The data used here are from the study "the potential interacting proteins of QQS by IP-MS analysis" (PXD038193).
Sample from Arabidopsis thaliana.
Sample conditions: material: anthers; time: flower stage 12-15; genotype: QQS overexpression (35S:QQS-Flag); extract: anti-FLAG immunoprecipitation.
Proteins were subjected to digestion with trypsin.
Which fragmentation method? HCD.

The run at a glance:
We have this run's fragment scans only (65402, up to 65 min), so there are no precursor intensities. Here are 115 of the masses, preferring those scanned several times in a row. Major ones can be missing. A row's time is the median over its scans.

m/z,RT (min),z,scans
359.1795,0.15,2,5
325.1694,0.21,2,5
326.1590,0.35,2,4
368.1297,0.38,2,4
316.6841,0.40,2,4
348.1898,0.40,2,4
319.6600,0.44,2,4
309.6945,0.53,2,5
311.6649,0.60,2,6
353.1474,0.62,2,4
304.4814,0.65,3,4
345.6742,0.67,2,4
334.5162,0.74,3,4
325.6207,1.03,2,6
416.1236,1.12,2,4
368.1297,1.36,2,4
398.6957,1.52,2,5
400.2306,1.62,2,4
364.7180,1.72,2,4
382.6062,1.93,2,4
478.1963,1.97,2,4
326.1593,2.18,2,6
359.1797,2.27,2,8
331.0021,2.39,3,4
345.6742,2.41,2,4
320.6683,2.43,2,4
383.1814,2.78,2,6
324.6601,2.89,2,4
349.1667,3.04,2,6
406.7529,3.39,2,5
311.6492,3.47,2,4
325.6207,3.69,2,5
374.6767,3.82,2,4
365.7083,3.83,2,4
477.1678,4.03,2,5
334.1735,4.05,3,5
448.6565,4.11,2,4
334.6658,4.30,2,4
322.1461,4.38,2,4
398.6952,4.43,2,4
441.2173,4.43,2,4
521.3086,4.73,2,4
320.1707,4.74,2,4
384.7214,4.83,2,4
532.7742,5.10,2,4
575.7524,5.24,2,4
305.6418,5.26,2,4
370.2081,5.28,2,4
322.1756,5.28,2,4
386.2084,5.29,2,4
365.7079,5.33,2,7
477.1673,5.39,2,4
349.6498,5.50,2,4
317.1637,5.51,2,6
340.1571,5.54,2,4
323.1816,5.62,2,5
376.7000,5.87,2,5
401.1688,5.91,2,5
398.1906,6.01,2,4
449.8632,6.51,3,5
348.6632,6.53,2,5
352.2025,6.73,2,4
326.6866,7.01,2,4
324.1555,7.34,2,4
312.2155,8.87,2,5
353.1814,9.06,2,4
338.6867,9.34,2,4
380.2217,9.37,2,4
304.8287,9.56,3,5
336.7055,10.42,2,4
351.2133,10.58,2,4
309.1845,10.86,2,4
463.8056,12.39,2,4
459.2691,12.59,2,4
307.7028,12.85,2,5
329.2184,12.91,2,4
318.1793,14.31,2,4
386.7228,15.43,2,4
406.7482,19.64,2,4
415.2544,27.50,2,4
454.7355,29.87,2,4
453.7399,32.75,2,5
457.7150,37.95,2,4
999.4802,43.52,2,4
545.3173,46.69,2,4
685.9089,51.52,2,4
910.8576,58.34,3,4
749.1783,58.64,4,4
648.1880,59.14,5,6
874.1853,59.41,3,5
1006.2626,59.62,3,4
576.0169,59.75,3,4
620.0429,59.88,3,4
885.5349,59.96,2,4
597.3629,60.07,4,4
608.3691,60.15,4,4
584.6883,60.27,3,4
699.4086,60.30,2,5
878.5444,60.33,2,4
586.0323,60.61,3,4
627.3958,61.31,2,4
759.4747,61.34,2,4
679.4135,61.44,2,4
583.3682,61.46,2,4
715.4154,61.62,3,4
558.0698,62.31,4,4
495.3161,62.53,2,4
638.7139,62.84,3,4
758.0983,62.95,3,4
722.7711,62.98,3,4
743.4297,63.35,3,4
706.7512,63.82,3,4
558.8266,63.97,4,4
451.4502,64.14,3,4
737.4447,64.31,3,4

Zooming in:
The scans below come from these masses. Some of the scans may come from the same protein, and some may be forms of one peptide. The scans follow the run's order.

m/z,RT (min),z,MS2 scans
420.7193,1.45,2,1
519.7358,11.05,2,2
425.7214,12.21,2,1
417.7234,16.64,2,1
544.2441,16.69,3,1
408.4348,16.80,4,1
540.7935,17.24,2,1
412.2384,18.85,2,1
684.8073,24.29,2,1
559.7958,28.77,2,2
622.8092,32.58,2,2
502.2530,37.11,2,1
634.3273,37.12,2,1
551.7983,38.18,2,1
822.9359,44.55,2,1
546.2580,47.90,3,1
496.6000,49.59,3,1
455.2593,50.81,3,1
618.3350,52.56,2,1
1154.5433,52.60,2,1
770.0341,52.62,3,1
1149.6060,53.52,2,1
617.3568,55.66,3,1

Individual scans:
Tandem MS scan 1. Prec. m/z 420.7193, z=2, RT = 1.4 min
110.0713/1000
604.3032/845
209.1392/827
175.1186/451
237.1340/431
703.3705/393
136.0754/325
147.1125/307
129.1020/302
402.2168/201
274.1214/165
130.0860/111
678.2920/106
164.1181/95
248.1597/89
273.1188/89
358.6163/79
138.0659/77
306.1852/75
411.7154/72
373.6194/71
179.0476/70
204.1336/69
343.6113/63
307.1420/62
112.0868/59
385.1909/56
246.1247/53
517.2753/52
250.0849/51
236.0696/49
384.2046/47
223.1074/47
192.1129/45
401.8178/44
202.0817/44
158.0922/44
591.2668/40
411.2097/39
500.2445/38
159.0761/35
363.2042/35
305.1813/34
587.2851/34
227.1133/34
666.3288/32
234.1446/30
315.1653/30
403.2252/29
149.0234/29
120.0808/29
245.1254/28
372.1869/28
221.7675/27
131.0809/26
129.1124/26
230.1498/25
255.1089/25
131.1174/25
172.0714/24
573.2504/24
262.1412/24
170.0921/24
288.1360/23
Ion assignments: y1+ 175.12 | y3+ 403.23 | y4+ 517.28 | y5+ 604.30 | y6+ 703.37 | b2+ 237.13 | y1-NH3+ 158.09 | y2-NH3+ 273.12 | y4-NH3+ 500.24 | a2+ 209.14 | prec-H2O++ 411.72 | SN internal 202.08 | SNL internal 315.17 | imm H 110.07 | imm R-NH3 112.09 | imm R 129.11
Best match: HVSNLDR
Probability correct: 0.99

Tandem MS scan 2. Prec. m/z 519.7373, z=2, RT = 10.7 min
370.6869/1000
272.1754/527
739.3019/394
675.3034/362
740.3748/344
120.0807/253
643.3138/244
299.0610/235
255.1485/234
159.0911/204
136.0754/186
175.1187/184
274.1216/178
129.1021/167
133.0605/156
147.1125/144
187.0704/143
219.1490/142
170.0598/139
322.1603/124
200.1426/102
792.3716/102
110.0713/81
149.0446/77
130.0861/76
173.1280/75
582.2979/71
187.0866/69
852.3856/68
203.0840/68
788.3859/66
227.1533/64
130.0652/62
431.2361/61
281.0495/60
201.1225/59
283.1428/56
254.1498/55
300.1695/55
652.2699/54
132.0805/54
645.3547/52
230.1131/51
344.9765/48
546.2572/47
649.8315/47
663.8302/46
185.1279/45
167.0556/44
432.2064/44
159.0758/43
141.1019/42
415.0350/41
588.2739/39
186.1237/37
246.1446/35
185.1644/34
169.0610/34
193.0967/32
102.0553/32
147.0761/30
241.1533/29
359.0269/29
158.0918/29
Ion assignments: y1+ 175.12 | y5+ 652.27 | y6+ 739.30 | y7+ 852.39 | b2+ 300.17 | y1-NH3+ 158.09 | y5-CH4SO+ 588.27 | y6-CH4SO+ 675.30 | y7-CH4SO+ 788.39 | a2+ 272.18 | imm W 159.09
Best match: WISSQM[+15.9949]DR
Probability correct: 0.99

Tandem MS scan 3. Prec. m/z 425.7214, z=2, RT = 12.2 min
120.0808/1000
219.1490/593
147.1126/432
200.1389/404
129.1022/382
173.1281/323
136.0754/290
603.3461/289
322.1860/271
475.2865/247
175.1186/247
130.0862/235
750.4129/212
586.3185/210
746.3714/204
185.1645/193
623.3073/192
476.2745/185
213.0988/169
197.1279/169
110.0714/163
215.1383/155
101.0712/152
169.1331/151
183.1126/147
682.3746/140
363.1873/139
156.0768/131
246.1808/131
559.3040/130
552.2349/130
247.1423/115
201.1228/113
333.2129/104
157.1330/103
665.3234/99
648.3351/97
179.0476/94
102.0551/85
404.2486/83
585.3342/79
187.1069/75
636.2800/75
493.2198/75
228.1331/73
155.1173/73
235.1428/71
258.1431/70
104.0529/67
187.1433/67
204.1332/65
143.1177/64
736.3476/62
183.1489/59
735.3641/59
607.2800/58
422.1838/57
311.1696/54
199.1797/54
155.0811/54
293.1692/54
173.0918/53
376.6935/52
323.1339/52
Ion assignments: y1+ 147.11 | y3+ 363.19 | y4+ 476.27 | y5+ 623.31 | b2+ 228.13 | y1-H2O+ 129.10 | y1-NH3+ 130.09 | y2-H2O+ 258.14 | b3-CH4SO+ 311.17 | a2+ 200.14 | imm E 102.06 | imm M 104.05
Best match: NLM[+15.9949]LSEK
Probability correct: 0.98

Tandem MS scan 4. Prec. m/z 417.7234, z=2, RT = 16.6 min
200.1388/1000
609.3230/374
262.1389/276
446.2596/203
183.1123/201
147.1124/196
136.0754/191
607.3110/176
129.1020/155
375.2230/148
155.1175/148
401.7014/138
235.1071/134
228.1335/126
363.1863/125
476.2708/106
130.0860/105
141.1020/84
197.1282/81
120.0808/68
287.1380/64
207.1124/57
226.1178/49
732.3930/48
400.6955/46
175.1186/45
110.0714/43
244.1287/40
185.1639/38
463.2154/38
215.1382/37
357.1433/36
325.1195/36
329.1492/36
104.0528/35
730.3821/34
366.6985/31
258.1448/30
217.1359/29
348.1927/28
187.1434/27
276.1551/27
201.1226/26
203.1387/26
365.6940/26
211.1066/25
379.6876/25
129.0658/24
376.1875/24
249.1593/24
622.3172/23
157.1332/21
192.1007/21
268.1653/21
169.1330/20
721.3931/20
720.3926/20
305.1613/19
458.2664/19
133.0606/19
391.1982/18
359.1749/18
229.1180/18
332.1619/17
Relative to scan 3, the neutral mass is about 16.00 Da lighter. The peaks in common include that scan's b2+, y1+, y3+ and y4+. Shifted by that mass: scan 3's y5+ to 607.31.
Ion assignments: y1+ 147.11 | y2+ 276.16 | y3+ 363.19 | y4+ 476.27 | y5+ 607.31 | y6+ 720.39 | b2+ 228.13 | b3+ 359.17 | y1-H2O+ 129.10 | y1-NH3+ 130.09 | y2-H2O+ 258.14 | b2-NH3+ 211.11 | a2+ 200.14 | MLS internal 332.16 | imm M 104.05
Best match: NLMLSEK
Probability correct: 0.99

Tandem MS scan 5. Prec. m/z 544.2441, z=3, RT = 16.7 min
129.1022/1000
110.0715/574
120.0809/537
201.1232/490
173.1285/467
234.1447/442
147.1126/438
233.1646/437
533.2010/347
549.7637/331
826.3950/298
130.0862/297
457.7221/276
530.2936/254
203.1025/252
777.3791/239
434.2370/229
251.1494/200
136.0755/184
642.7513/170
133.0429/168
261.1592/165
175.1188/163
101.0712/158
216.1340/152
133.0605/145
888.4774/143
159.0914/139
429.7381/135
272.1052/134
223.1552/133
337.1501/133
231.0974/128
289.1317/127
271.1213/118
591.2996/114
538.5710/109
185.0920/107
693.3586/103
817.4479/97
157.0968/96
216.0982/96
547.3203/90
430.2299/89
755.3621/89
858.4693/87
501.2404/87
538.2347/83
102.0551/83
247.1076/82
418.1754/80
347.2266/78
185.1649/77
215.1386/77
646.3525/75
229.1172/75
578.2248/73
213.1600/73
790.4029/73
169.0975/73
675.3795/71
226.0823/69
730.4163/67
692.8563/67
Ion assignments: y1+ 147.11 | y2+ 234.14 | y3+ 347.23 | y5+ 591.30 | y6+ 777.38 | y7++ 457.72 | y8++ 501.24 | y9++ 549.76 | b2+ 289.13 | b3+ 418.18 | b4+ 533.20 | b9++ 578.22 | b10++ 642.75 | y1-H2O+ 129.10 | y1-NH3+ 130.09 | y2-H2O+ 216.13 | b2-H2O+ 271.12 | b2-NH3+ 272.11 | a1+ 133.04 | prec-H2O+++ 538.23 | prec-NH3+++ 538.57 | imm E 102.06 | imm H 110.07 | imm W 159.09
Best match: C[+57.0215]KEDPSHWDEISK
Probability correct: 0.99

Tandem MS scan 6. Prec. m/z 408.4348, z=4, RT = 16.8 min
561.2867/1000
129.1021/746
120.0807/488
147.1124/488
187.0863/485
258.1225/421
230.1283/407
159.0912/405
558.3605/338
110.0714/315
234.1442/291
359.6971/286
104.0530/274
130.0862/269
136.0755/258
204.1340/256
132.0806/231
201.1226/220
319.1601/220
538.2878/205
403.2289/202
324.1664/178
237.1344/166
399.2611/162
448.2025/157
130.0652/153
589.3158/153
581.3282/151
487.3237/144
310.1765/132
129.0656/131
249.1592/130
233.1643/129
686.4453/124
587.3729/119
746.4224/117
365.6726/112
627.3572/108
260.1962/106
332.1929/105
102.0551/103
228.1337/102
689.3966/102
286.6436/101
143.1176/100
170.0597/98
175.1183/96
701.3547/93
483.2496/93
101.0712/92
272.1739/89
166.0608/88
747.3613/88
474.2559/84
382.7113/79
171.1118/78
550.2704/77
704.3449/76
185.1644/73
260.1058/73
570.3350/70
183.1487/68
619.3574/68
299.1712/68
Ion assignments: y1+ 147.11 | y2+ 234.14 | y11+++ 448.20 | y1-H2O+ 129.10 | y1-NH3+ 130.09 | y4-NH3++ 230.13 | imm E 102.06 | imm H 110.07 | imm W 159.09
Best match: C[+57.0215]KEDPSHWDEISK
Probability correct: 0.90

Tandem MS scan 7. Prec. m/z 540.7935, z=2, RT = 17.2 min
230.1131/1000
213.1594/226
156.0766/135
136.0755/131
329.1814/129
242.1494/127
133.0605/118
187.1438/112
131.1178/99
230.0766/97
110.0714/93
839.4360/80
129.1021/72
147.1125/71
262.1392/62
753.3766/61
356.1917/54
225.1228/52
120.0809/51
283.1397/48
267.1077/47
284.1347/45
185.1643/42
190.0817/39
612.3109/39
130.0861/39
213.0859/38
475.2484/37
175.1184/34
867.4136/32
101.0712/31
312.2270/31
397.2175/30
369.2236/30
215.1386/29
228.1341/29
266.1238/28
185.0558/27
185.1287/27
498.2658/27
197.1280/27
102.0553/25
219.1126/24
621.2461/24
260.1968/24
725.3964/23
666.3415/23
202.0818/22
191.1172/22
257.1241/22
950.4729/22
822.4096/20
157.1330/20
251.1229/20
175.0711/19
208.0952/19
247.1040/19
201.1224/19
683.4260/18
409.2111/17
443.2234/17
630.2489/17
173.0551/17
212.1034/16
Ion assignments: y1+ 156.08 | y2+ 284.13 | y3+ 397.22 | y4+ 498.27 | y5+ 612.31 | y6+ 725.40 | y7+ 839.44 | b2+ 242.15 | b3+ 356.19 | y2-H2O+ 266.12 | y2-NH3+ 267.11 | y7-NH3+ 822.41 | y8-NH3+ 950.47 | y8-H2O++ 475.25 | b2-NH3+ 225.12 | LNT internal 329.18 | NLNT internal 443.22 | imm Q 101.07 | imm H 110.07
Best match: IQNLNTLQH
Probability correct: 0.99

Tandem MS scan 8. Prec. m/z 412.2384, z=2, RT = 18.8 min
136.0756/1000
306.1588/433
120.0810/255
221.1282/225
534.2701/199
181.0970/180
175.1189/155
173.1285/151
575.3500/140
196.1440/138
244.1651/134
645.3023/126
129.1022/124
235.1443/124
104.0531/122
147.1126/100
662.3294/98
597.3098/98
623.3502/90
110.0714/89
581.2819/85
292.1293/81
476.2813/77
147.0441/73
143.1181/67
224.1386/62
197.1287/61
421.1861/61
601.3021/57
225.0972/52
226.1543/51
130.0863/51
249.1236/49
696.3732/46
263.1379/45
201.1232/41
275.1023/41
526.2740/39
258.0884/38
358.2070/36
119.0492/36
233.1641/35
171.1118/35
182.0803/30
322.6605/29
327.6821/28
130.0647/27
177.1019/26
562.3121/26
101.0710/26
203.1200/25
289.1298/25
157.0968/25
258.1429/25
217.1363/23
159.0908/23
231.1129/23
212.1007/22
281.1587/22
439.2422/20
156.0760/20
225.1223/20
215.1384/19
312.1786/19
Ion assignments: y1+ 175.12 | y4+ 476.28 | y5+ 623.35 | y5++ 312.18 | b2+ 201.12 | a2+ 173.13 | imm F 120.08
Best match: TVFLTSR
Probability correct: 0.30
Alternatives: TFVSTIR (confidence 0.30); something else (confidence 0.40)
Another sequence also explains some of the peaks.

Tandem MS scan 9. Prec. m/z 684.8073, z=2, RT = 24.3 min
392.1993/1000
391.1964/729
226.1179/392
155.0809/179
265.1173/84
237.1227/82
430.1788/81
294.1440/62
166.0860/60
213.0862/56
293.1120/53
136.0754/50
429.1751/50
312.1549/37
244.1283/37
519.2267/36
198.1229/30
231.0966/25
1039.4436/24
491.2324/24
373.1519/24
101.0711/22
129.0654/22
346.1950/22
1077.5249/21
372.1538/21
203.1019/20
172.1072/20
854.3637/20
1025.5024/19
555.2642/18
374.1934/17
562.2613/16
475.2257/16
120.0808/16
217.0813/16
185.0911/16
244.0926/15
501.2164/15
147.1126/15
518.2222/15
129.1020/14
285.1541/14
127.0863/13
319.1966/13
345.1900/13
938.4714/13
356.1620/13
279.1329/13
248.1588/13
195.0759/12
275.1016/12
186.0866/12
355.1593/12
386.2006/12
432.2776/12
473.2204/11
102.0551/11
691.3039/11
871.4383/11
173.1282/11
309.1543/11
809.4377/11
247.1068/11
Ion assignments: y1+ 166.09 | y2+ 237.12 | y4+ 475.23 | y5+ 562.26 | y6+ 691.30 | y7+ 854.36 | y9+ 1039.44 | b2+ 231.10 | b2-H2O+ 213.09 | b3-H2O+ 312.15 | a1+ 102.06 | a2+ 203.10 | imm Q 101.07 | imm F 120.08 | imm Y 136.08
Best match: ETVGQYESHTAF
Probability correct: 0.90

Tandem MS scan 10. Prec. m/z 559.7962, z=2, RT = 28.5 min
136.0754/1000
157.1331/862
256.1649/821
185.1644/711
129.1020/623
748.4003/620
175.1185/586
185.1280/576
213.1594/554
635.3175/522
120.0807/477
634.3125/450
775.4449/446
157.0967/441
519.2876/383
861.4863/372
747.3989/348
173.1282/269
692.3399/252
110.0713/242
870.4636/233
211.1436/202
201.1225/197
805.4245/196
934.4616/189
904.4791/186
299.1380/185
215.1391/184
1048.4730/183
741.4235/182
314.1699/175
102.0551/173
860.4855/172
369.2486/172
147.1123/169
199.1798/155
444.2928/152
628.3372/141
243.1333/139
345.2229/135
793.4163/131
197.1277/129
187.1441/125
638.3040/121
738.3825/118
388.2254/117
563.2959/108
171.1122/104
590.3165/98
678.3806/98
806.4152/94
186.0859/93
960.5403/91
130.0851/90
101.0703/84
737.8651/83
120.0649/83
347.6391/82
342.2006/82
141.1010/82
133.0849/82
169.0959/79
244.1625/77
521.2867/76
Ion assignments: y1+ 175.12 | y4+ 563.30 | y5+ 692.34 | y6+ 805.42 | y7+ 934.46 | b2+ 185.13 | b3+ 314.17 | y5-CH4SO+ 628.34 | y6-CH4SO+ 741.42 | y7-CH4SO+ 870.46 | a2+ 157.13 | imm Q 101.07 | imm E 102.06
Best match: ALEIEM[+15.9949]LQR
Probability correct: 0.99

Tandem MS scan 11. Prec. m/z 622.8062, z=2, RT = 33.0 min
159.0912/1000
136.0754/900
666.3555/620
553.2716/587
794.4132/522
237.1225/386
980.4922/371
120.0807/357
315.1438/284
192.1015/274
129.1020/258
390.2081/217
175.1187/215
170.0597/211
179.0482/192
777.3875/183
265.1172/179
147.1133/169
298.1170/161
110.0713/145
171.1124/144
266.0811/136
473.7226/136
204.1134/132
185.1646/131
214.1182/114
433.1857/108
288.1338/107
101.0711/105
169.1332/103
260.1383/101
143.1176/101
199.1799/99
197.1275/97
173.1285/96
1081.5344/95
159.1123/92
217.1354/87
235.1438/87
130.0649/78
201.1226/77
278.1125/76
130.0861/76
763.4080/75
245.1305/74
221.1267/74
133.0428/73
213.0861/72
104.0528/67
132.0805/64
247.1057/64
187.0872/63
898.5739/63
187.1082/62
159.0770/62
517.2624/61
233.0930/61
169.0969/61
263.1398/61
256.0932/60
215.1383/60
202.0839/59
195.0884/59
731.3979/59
Ion assignments: y1+ 175.12 | y3+ 390.21 | y4+ 553.27 | y5+ 666.36 | y6+ 794.41 | y7+ 980.49 | y8+ 1081.53 | b2+ 265.12 | y6-NH3+ 777.39 | b2-H2O+ 247.11 | b3-H2O+ 433.19 | a2+ 237.12 | TW-CO internal 260.14 | TW internal 288.13 | WQ internal 315.14 | imm Q 101.07 | imm Y 136.08 | imm W 159.09
Best match: YTWQIYSQR
Probability correct: 0.99

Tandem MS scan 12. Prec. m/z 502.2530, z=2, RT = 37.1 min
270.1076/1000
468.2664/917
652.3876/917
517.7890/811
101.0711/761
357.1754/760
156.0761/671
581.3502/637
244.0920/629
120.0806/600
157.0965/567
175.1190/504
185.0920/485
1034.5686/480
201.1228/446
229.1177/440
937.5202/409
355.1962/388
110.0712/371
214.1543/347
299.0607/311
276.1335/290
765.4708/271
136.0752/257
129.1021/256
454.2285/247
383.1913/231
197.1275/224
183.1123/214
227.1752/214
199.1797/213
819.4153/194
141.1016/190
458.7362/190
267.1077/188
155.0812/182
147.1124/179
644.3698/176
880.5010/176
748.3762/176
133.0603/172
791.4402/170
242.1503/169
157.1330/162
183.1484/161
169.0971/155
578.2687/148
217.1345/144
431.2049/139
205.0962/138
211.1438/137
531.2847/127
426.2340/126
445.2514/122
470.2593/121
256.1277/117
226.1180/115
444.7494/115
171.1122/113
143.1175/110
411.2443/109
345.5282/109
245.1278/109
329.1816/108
Ion assignments: y1+ 156.08 | y3+ 431.20 | y4+ 578.27 | y6+ 748.38 | y7+ 819.42 | y8++ 458.74 | b2+ 185.09 | b3+ 256.13 | b5+ 426.23 | y2-NH3+ 267.11 | a2+ 157.10 | PAG internal 226.12 | AGL internal 242.15 | imm Q 101.07 | imm H 110.07 | imm F 120.08
Best match: SPAGLFFQH
Probability correct: 0.99

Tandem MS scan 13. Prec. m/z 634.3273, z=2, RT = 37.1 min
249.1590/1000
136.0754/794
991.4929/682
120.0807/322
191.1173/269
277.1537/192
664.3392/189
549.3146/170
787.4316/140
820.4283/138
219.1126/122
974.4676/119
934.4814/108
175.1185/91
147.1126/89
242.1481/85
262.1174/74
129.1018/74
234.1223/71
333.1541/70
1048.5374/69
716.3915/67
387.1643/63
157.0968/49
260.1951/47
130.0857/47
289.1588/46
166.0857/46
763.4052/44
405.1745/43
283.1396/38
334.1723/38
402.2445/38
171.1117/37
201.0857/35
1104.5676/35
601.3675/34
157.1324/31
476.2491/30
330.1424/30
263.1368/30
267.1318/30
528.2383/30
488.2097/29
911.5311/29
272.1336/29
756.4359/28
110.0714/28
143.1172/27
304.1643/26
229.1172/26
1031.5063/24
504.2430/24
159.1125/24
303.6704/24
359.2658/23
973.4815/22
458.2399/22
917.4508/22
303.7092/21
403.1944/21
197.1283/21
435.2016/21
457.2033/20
Ion assignments: y1+ 175.12 | y2+ 289.16 | y3+ 402.24 | y4+ 549.31 | y5+ 664.34 | y6+ 763.41 | y7+ 820.43 | y8+ 934.48 | y9+ 991.49 | y10+ 1104.57 | b2+ 277.15 | b3+ 334.17 | y2-NH3+ 272.13 | y8-NH3+ 917.45 | y9-H2O+ 973.48 | y9-NH3+ 974.47 | b5-NH3+ 488.21 | a2+ 249.16 | GV-CO internal 129.10 | IG-CO internal 143.12 | GV internal 157.10 | IG internal 171.11 | imm F 120.08 | imm Y 136.08
Best match: YIGNGVDFLNR
Probability correct: 0.99

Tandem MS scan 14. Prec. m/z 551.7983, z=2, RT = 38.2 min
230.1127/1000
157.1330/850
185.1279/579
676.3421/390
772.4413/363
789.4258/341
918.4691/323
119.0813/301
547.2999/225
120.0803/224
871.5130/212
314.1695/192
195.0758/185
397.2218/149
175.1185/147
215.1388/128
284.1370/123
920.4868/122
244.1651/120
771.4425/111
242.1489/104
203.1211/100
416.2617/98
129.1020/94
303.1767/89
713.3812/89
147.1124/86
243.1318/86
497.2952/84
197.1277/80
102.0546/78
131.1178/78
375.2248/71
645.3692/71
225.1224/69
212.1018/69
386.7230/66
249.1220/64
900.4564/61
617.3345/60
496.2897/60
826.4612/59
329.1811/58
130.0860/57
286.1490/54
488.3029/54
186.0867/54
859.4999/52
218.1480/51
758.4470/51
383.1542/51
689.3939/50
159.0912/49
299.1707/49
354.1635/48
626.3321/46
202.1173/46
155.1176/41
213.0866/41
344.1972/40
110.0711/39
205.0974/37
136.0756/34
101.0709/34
Against scan 10, the neutral mass is about 16.00 Da lighter. The peaks in common include that scan's b2+, b3+ and y1+. Moved by the same mass: scan 10's y4+ to 547.30, y5+ to 676.34, y6+ to 789.43, y7+ to 918.47.
Ion assignments: y1+ 175.12 | y2+ 303.18 | y3+ 416.26 | y4+ 547.30 | y5+ 676.34 | y6+ 789.43 | y7+ 918.47 | b2+ 185.13 | b3+ 314.17 | y2-NH3+ 286.15 | y7-H2O+ 900.46 | a2+ 157.13 | imm Q 101.07 | imm E 102.05
Best match: ALEIEMLQR
Probability correct: 0.99
Probably co-isolated: TQVPWLVEK, charge 2, m/z 550.31; its peaks: y1+ 147.11 | b2+ 230.11 | b3+ 329.18 | y3+ 375.22 | y4+ 488.30 | y6+ 771.44

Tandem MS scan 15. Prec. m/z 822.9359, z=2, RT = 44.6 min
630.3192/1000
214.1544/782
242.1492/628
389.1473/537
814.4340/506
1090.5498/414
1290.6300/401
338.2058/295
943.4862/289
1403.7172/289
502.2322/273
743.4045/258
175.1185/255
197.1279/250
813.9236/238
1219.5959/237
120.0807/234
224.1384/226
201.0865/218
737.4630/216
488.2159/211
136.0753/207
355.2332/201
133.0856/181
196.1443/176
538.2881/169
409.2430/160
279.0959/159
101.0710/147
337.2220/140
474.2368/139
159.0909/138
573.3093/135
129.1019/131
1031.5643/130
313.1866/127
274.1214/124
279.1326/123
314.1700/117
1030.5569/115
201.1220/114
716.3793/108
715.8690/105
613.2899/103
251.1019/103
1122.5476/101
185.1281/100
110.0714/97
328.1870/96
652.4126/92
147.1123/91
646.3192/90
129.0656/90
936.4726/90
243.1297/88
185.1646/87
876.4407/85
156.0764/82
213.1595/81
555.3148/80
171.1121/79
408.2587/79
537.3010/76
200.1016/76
Ion assignments: y1+ 175.12 | y5+ 630.32 | y6+ 743.40 | y7+ 814.43 | y8+ 943.49 | y9+ 1090.55 | y10+ 1219.60 | y11+ 1290.63 | y12+ 1403.72 | b2+ 242.15 | b3+ 355.23 | b5+ 555.31 | y5-NH3+ 613.29 | b2-H2O+ 224.14 | b3-H2O+ 337.22 | b3-NH3+ 338.21 | b4-H2O+ 408.26 | b4-NH3+ 409.24 | b5-H2O+ 537.30 | b5-NH3+ 538.29 | a1+ 101.07 | a2+ 214.15 | prec-H2O++ 813.92 | IA internal 185.13 | AE internal 201.09 | IAE internal 314.17 | imm F 120.08
Best match: QIIAEFEALPEQTR
Probability correct: 0.99

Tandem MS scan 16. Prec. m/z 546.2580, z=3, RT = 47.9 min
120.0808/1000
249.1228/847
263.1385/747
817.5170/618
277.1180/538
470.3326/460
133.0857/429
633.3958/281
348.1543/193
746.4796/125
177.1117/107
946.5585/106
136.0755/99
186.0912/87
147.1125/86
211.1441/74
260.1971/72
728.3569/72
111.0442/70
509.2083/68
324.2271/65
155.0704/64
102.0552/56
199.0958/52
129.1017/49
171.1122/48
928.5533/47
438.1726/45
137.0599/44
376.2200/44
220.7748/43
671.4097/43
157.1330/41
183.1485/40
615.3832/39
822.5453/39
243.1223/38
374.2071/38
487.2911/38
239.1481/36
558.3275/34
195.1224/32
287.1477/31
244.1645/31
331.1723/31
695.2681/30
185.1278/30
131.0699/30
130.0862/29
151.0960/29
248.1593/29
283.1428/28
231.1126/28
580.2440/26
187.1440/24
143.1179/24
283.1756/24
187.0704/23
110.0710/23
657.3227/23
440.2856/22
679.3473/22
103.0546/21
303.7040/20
Ion assignments: y1+ 147.11 | y2+ 248.16 | y5+ 657.32 | y6+ 728.36 | b4+ 438.17 | b5+ 509.21 | b6+ 580.24 | b7+ 695.27 | y1-H2O+ 129.10 | y1-NH3+ 130.09 | y4-NH3++ 263.14 | imm H 110.07 | imm F 120.08
Best match: HGDQAADTLADFFTK
Probability correct: 0.99

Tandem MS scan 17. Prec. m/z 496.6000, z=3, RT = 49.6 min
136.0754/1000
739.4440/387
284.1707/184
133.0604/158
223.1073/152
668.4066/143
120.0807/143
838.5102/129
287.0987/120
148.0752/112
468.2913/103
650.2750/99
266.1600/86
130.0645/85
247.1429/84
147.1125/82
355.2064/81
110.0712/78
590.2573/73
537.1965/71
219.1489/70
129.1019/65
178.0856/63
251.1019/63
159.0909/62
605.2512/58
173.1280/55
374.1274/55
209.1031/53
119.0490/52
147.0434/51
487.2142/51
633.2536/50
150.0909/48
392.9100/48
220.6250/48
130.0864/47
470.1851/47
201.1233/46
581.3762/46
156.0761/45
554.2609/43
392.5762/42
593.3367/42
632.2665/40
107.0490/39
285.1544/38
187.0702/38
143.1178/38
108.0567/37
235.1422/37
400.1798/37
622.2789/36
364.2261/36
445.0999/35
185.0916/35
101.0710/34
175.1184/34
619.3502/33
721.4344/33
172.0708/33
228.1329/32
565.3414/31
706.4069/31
Ion assignments: y1+ 147.11 | y2+ 284.17 | y3+ 355.21 | y4+ 468.29 | y5+ 581.38 | y6+ 668.41 | y7+ 739.44 | y8+ 838.51 | y12++ 619.35 | b2+ 251.10 | b5+ 537.20 | b6+ 650.28 | y1-H2O+ 129.10 | y1-NH3+ 130.09 | y2-H2O+ 266.16 | y7-H2O+ 721.43 | b6-H2O+ 632.27 | b6-NH3+ 633.25 | a2+ 223.11 | a6+ 622.28 | GN internal 172.07 | SL-CO internal 173.13 | SL internal 201.12 | AH internal 209.10 | NL internal 228.13 | GNL internal 285.15 | DGN internal 287.10 | SDGN internal 374.13 | DGNL internal 400.18 | imm H 110.07 | imm Y 136.08
Best match: YSDGNLVASLLAHK
Probability correct: 0.99

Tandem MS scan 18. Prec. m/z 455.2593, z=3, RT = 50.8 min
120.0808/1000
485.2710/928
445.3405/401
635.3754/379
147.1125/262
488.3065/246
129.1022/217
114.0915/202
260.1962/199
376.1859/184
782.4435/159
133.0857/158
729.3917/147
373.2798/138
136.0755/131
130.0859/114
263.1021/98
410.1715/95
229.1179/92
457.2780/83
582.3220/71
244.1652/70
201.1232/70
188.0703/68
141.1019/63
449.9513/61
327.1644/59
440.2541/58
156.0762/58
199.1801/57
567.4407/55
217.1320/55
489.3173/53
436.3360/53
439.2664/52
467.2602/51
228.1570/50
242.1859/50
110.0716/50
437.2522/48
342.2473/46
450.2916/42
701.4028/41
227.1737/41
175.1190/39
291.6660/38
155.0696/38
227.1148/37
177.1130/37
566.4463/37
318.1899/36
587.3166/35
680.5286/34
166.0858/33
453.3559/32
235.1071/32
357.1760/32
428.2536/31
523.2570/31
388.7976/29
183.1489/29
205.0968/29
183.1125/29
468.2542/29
Ion assignments: y1+ 147.11 | y2+ 260.20 | y3+ 373.28 | y4+ 488.31 | y5+ 635.38 | y5++ 318.19 | y6+ 782.44 | y7++ 440.25 | b2+ 242.19 | b4+ 428.25 | b5+ 485.27 | b6+ 582.32 | b6++ 291.67 | b7+ 729.39 | y1-H2O+ 129.10 | y1-NH3+ 130.09 | b3-H2O++ 177.11 | b5-H2O+ 467.26 | a5+ 457.28 | LL-CO internal 199.18 | DL-CO internal 201.12 | LL internal 227.17 | DL internal 229.12 | FD-CO internal 235.11 | FD internal 263.10 | LEGG internal 357.18 | FDL internal 376.19 | FFD internal 410.17 | FFDL internal 523.26 | imm F 120.08
Best match: KLEGGPFFDLLK
Probability correct: 0.99

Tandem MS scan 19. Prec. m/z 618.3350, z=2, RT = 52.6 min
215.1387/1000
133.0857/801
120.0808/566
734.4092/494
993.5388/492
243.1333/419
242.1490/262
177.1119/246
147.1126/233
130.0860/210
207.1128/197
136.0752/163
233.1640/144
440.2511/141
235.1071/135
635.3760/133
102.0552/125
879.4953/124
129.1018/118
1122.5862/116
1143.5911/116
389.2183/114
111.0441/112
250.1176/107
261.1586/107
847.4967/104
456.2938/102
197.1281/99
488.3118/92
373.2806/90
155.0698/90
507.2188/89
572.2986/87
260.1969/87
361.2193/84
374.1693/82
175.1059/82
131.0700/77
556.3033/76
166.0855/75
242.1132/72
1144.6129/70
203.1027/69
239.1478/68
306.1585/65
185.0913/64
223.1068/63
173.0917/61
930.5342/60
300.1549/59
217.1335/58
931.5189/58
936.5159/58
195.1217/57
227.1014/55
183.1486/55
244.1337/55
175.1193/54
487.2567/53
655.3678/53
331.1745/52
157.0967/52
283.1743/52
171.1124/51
Relative to scan 18, the neutral mass is about 128.10 Da lighter. Shared peaks include that scan's y1+, y2+, y3+, y4+, y5+ and y7++. Moved by the same mass: scan 18's b4+ to 300.15 (b3+ here).
Ion assignments: y1+ 147.11 | y2+ 260.20 | y3+ 373.28 | y4+ 488.31 | y5+ 635.38 | y7+ 879.50 | y7++ 440.25 | y8+ 936.52 | y9+ 993.54 | y10+ 1122.59 | b2+ 243.13 | b3+ 300.15 | y1-H2O+ 129.10 | y1-NH3+ 130.09 | a2+ 215.14 | imm E 102.06 | imm F 120.08
Best match: LEGGPFFDLLK
Probability correct: 0.99

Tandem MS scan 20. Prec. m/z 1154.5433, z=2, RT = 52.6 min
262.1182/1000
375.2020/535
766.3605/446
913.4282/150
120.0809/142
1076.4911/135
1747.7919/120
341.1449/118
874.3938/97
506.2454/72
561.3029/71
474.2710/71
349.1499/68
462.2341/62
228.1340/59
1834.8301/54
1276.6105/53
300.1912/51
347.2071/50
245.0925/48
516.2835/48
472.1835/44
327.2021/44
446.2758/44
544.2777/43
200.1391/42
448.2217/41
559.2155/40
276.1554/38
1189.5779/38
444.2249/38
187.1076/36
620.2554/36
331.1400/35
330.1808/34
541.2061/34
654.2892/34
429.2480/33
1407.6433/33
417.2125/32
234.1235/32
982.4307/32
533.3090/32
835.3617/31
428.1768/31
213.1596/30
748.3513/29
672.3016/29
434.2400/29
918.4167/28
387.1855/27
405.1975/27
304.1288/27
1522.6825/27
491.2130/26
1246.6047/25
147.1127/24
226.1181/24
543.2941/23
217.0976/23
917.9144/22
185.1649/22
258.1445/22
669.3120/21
Ion assignments: y1+ 147.11 | y2+ 276.16 | y3+ 405.20 | y4+ 506.25 | y5+ 669.31 | y6+ 766.36 | y7+ 913.43 | y8+ 1076.49 | y9+ 1189.58 | y10+ 1276.61 | y11+ 1407.64 | y12+ 1522.68 | y15+ 1747.79 | y15++ 874.39 | y16+ 1834.83 | y16++ 917.91 | b2+ 262.12 | b3+ 375.20 | b4+ 474.27 | b5+ 561.30 | y2-H2O+ 258.14 | y3-H2O+ 387.19 | y6-H2O+ 748.35 | b2-NH3+ 245.09 | b5-H2O+ 543.29 | b5-NH3+ 544.28 | a2+ 234.12 | a3+ 347.21 | a4+ 446.28 | a5+ 533.31 | IV-CO internal 185.16 | VS internal 187.11 | NI-CO internal 200.14 | IV internal 213.16 | PGA internal 226.12 | NI internal 228.13 | IVS internal 300.19 | NIV internal 327.20 | PGAD internal 341.14 | PGADM internal 472.18 | PYTE internal 491.21 | PGADMS internal 559.22 | PYTEE internal 620.26 | imm F 120.08 | y16++ 13C 918.42
Best match: FNIVSPGADMSIYFPYTEEK
Probability correct: 0.99

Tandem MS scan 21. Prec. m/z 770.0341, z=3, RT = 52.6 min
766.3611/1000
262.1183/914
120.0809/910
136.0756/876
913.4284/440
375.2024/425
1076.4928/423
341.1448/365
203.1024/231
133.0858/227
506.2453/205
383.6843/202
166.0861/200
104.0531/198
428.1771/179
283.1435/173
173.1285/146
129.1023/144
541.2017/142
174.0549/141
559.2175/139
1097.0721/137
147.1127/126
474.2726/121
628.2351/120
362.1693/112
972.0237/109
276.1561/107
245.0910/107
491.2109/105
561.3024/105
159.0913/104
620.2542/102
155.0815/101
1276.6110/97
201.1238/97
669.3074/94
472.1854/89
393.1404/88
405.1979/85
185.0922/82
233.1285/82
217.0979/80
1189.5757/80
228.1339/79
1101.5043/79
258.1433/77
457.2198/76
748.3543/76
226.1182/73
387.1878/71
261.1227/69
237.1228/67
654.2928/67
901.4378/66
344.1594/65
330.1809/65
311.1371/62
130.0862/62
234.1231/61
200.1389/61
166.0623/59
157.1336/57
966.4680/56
Same neutral mass as scan 20, in a different charge state and at about the same time. Recurring here: scan 20's y3+, y4+, y5+, y6+, y7+, y8+, y9+ and y10+.
Ion assignments: y1+ 147.11 | y2+ 276.16 | y3+ 405.20 | y3++ 203.10 | y4+ 506.25 | y5+ 669.31 | y6+ 766.36 | y6++ 383.68 | y7+ 913.43 | y7++ 457.22 | y8+ 1076.49 | y9+ 1189.58 | y10+ 1276.61 | b2+ 262.12 | b3+ 375.20 | b4+ 474.27 | b5+ 561.30 | b9+ 901.44 | y1-H2O+ 129.10 | y1-NH3+ 130.09 | y2-H2O+ 258.14 | y3-H2O+ 387.19 | y6-H2O+ 748.35 | b2-NH3+ 245.09 | b11-H2O+ 1101.50 | a2+ 234.12 | PG internal 155.08 | SI-CO internal 173.13 | SP internal 185.09 | NI-CO internal 200.14 | SI internal 201.12 | PGA internal 226.12 | NI internal 228.13 | PY-CO internal 233.13 | PY internal 261.12 | YF-CO internal 283.14 | YF internal 311.14 | PGAD internal 341.14 | PYT-H2O internal 344.16 | PYT internal 362.17 | PGADM internal 472.19 | PYTE internal 491.21 | PGADMS internal 559.22 | PYTEE internal 620.25 | imm M 104.05 | imm F 120.08 | imm Y 136.08
Best match: FNIVSPGADMSIYFPYTEEK
Probability correct: 0.99

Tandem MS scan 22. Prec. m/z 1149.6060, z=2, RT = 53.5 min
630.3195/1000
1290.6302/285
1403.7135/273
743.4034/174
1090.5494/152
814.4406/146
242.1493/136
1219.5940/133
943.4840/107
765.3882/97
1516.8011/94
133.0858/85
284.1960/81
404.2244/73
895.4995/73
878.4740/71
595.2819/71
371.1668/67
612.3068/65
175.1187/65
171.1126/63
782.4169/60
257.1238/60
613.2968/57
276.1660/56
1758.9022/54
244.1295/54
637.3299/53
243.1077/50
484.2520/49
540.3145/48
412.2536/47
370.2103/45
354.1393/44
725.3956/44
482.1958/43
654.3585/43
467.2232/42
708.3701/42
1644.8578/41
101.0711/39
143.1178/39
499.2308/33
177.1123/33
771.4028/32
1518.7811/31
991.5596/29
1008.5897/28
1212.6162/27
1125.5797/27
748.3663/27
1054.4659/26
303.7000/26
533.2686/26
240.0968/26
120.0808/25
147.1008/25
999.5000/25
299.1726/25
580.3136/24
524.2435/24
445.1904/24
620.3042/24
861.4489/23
Compared with scan 15, this peptide measures about 653.34 Da heavier. The peaks in common include that scan's y5+, y6+, y7+, y8+, y9+, y10+, y11+ and y12+. Shifted by that mass: that scan's b2+ to 895.50 (b8+ here), b3+ to 1008.59 (b9+ here).
Ion assignments: y1+ 175.12 | y2+ 276.17 | y3+ 404.22 | y4+ 533.27 | y5+ 630.32 | y6+ 743.40 | y7+ 814.44 | y8+ 943.48 | y9+ 1090.55 | y10+ 1219.59 | y11+ 1290.63 | y12+ 1403.71 | y13+ 1516.80 | y14+ 1644.86 | y15+ 1758.90 | b2+ 171.11 | b3+ 284.20 | b4+ 412.25 | b5+ 540.31 | b6+ 654.36 | b7+ 782.42 | b8+ 895.50 | b9+ 1008.59 | y5-H2O+ 612.31 | y5-NH3+ 613.30 | y6-H2O+ 725.40 | y17-NH3++ 999.50 | b6-NH3+ 637.33 | b7-NH3+ 765.39 | b8-NH3+ 878.47 | b9-NH3+ 991.56 | a2+ 143.12 | LQ internal 242.15 | QN internal 243.11 | QQ internal 257.12 | LQQ internal 370.21 | QQN internal 371.17 | LQQN internal 484.25 | imm Q 101.07 | imm F 120.08
Best match: GILQQNQIIAEFEALPEQTR
Probability correct: 0.99

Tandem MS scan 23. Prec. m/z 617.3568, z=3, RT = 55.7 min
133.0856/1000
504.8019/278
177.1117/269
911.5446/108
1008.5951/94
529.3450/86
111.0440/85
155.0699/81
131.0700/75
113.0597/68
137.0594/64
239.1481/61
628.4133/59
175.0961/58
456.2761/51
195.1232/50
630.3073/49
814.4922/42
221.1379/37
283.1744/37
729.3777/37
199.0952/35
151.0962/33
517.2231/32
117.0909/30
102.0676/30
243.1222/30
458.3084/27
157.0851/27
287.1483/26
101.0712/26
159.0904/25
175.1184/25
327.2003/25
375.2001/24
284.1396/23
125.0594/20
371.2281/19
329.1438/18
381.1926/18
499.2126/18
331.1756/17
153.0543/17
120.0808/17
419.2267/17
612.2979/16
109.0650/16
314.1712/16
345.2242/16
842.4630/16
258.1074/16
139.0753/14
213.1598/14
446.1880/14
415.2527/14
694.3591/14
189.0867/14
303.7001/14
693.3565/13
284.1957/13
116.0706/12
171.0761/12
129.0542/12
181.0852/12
Ion assignments: y1+ 175.12 | y3+ 345.22 | y4+ 458.31 | y5+ 529.35 | y6+ 628.41 | y7+ 814.49 | y8+ 911.54 | y8++ 456.28 | y9+ 1008.60 | y9++ 504.80 | b2+ 189.09 | b4+ 446.19 | b5+ 517.22 | b6+ 630.31 | b7+ 729.38 | b8+ 842.46 | b2-H2O+ 171.08 | b5-H2O+ 499.21 | b6-H2O+ 612.30 | AIV internal 284.20 | EAI internal 314.17 | QEA internal 329.14 | PPW internal 381.19 | imm Q 101.07 | imm W 159.09
Best match: STQEAIVLPPWVALAVR
Probability correct: 0.99

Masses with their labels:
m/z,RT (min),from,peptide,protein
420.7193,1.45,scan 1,HVSNLDR,SUS1 (or a close relative)
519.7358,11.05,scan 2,WISSQM[+15.9949]DR,SUS1
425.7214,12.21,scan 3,NLM[+15.9949]LSEK,SUS1
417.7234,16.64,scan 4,NLMLSEK,SUS1
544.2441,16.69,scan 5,C[+57.0215]KEDPSHWDEISK,SUS1
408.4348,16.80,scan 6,C[+57.0215]KEDPSHWDEISK,SUS1
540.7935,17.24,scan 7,IQNLNTLQH,SUS1 (or a close relative)
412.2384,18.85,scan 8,TVFLTSR (only a guess),-
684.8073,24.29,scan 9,ETVGQYESHTAF,SUS1
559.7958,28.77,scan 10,ALEIEM[+15.9949]LQR,SUS1
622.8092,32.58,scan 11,YTWQIYSQR,SUS1 (or a close relative)
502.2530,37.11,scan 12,SPAGLFFQH,MSI4
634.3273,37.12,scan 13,YIGNGVDFLNR,SUS1
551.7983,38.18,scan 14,ALEIEMLQR,SUS1
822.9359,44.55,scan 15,QIIAEFEALPEQTR,SUS1
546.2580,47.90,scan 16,HGDQAADTLADFFTK,SUS1
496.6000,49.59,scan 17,YSDGNLVASLLAHK,SUS1 (or a close relative)
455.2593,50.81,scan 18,KLEGGPFFDLLK,SUS1
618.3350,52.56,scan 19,LEGGPFFDLLK,SUS1
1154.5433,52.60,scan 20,FNIVSPGADMSIYFPYTEEK,SUS1
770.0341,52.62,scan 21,FNIVSPGADMSIYFPYTEEK,SUS1
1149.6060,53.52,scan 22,GILQQNQIIAEFEALPEQTR,SUS1
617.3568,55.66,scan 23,STQEAIVLPPWVALAVR,SUS1

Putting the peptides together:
- Scans 1, 2, 3, 4, 5, 6, 7, 9, 10, 11, 13, 14, 15, 16, 17, 18, 19, 20, 21, 22 and 23: 17 peptides of Sucrose synthase 1 (SUS1, P49040). These scans cover residues 42-61, 63-91, 154-164, 193-208, 314-322, 415-428, 491-502, 521-540, 644-651, 716-743, 753-761 and 774-780 of its 808 residues. 4 of the peptides could also come from a close relative.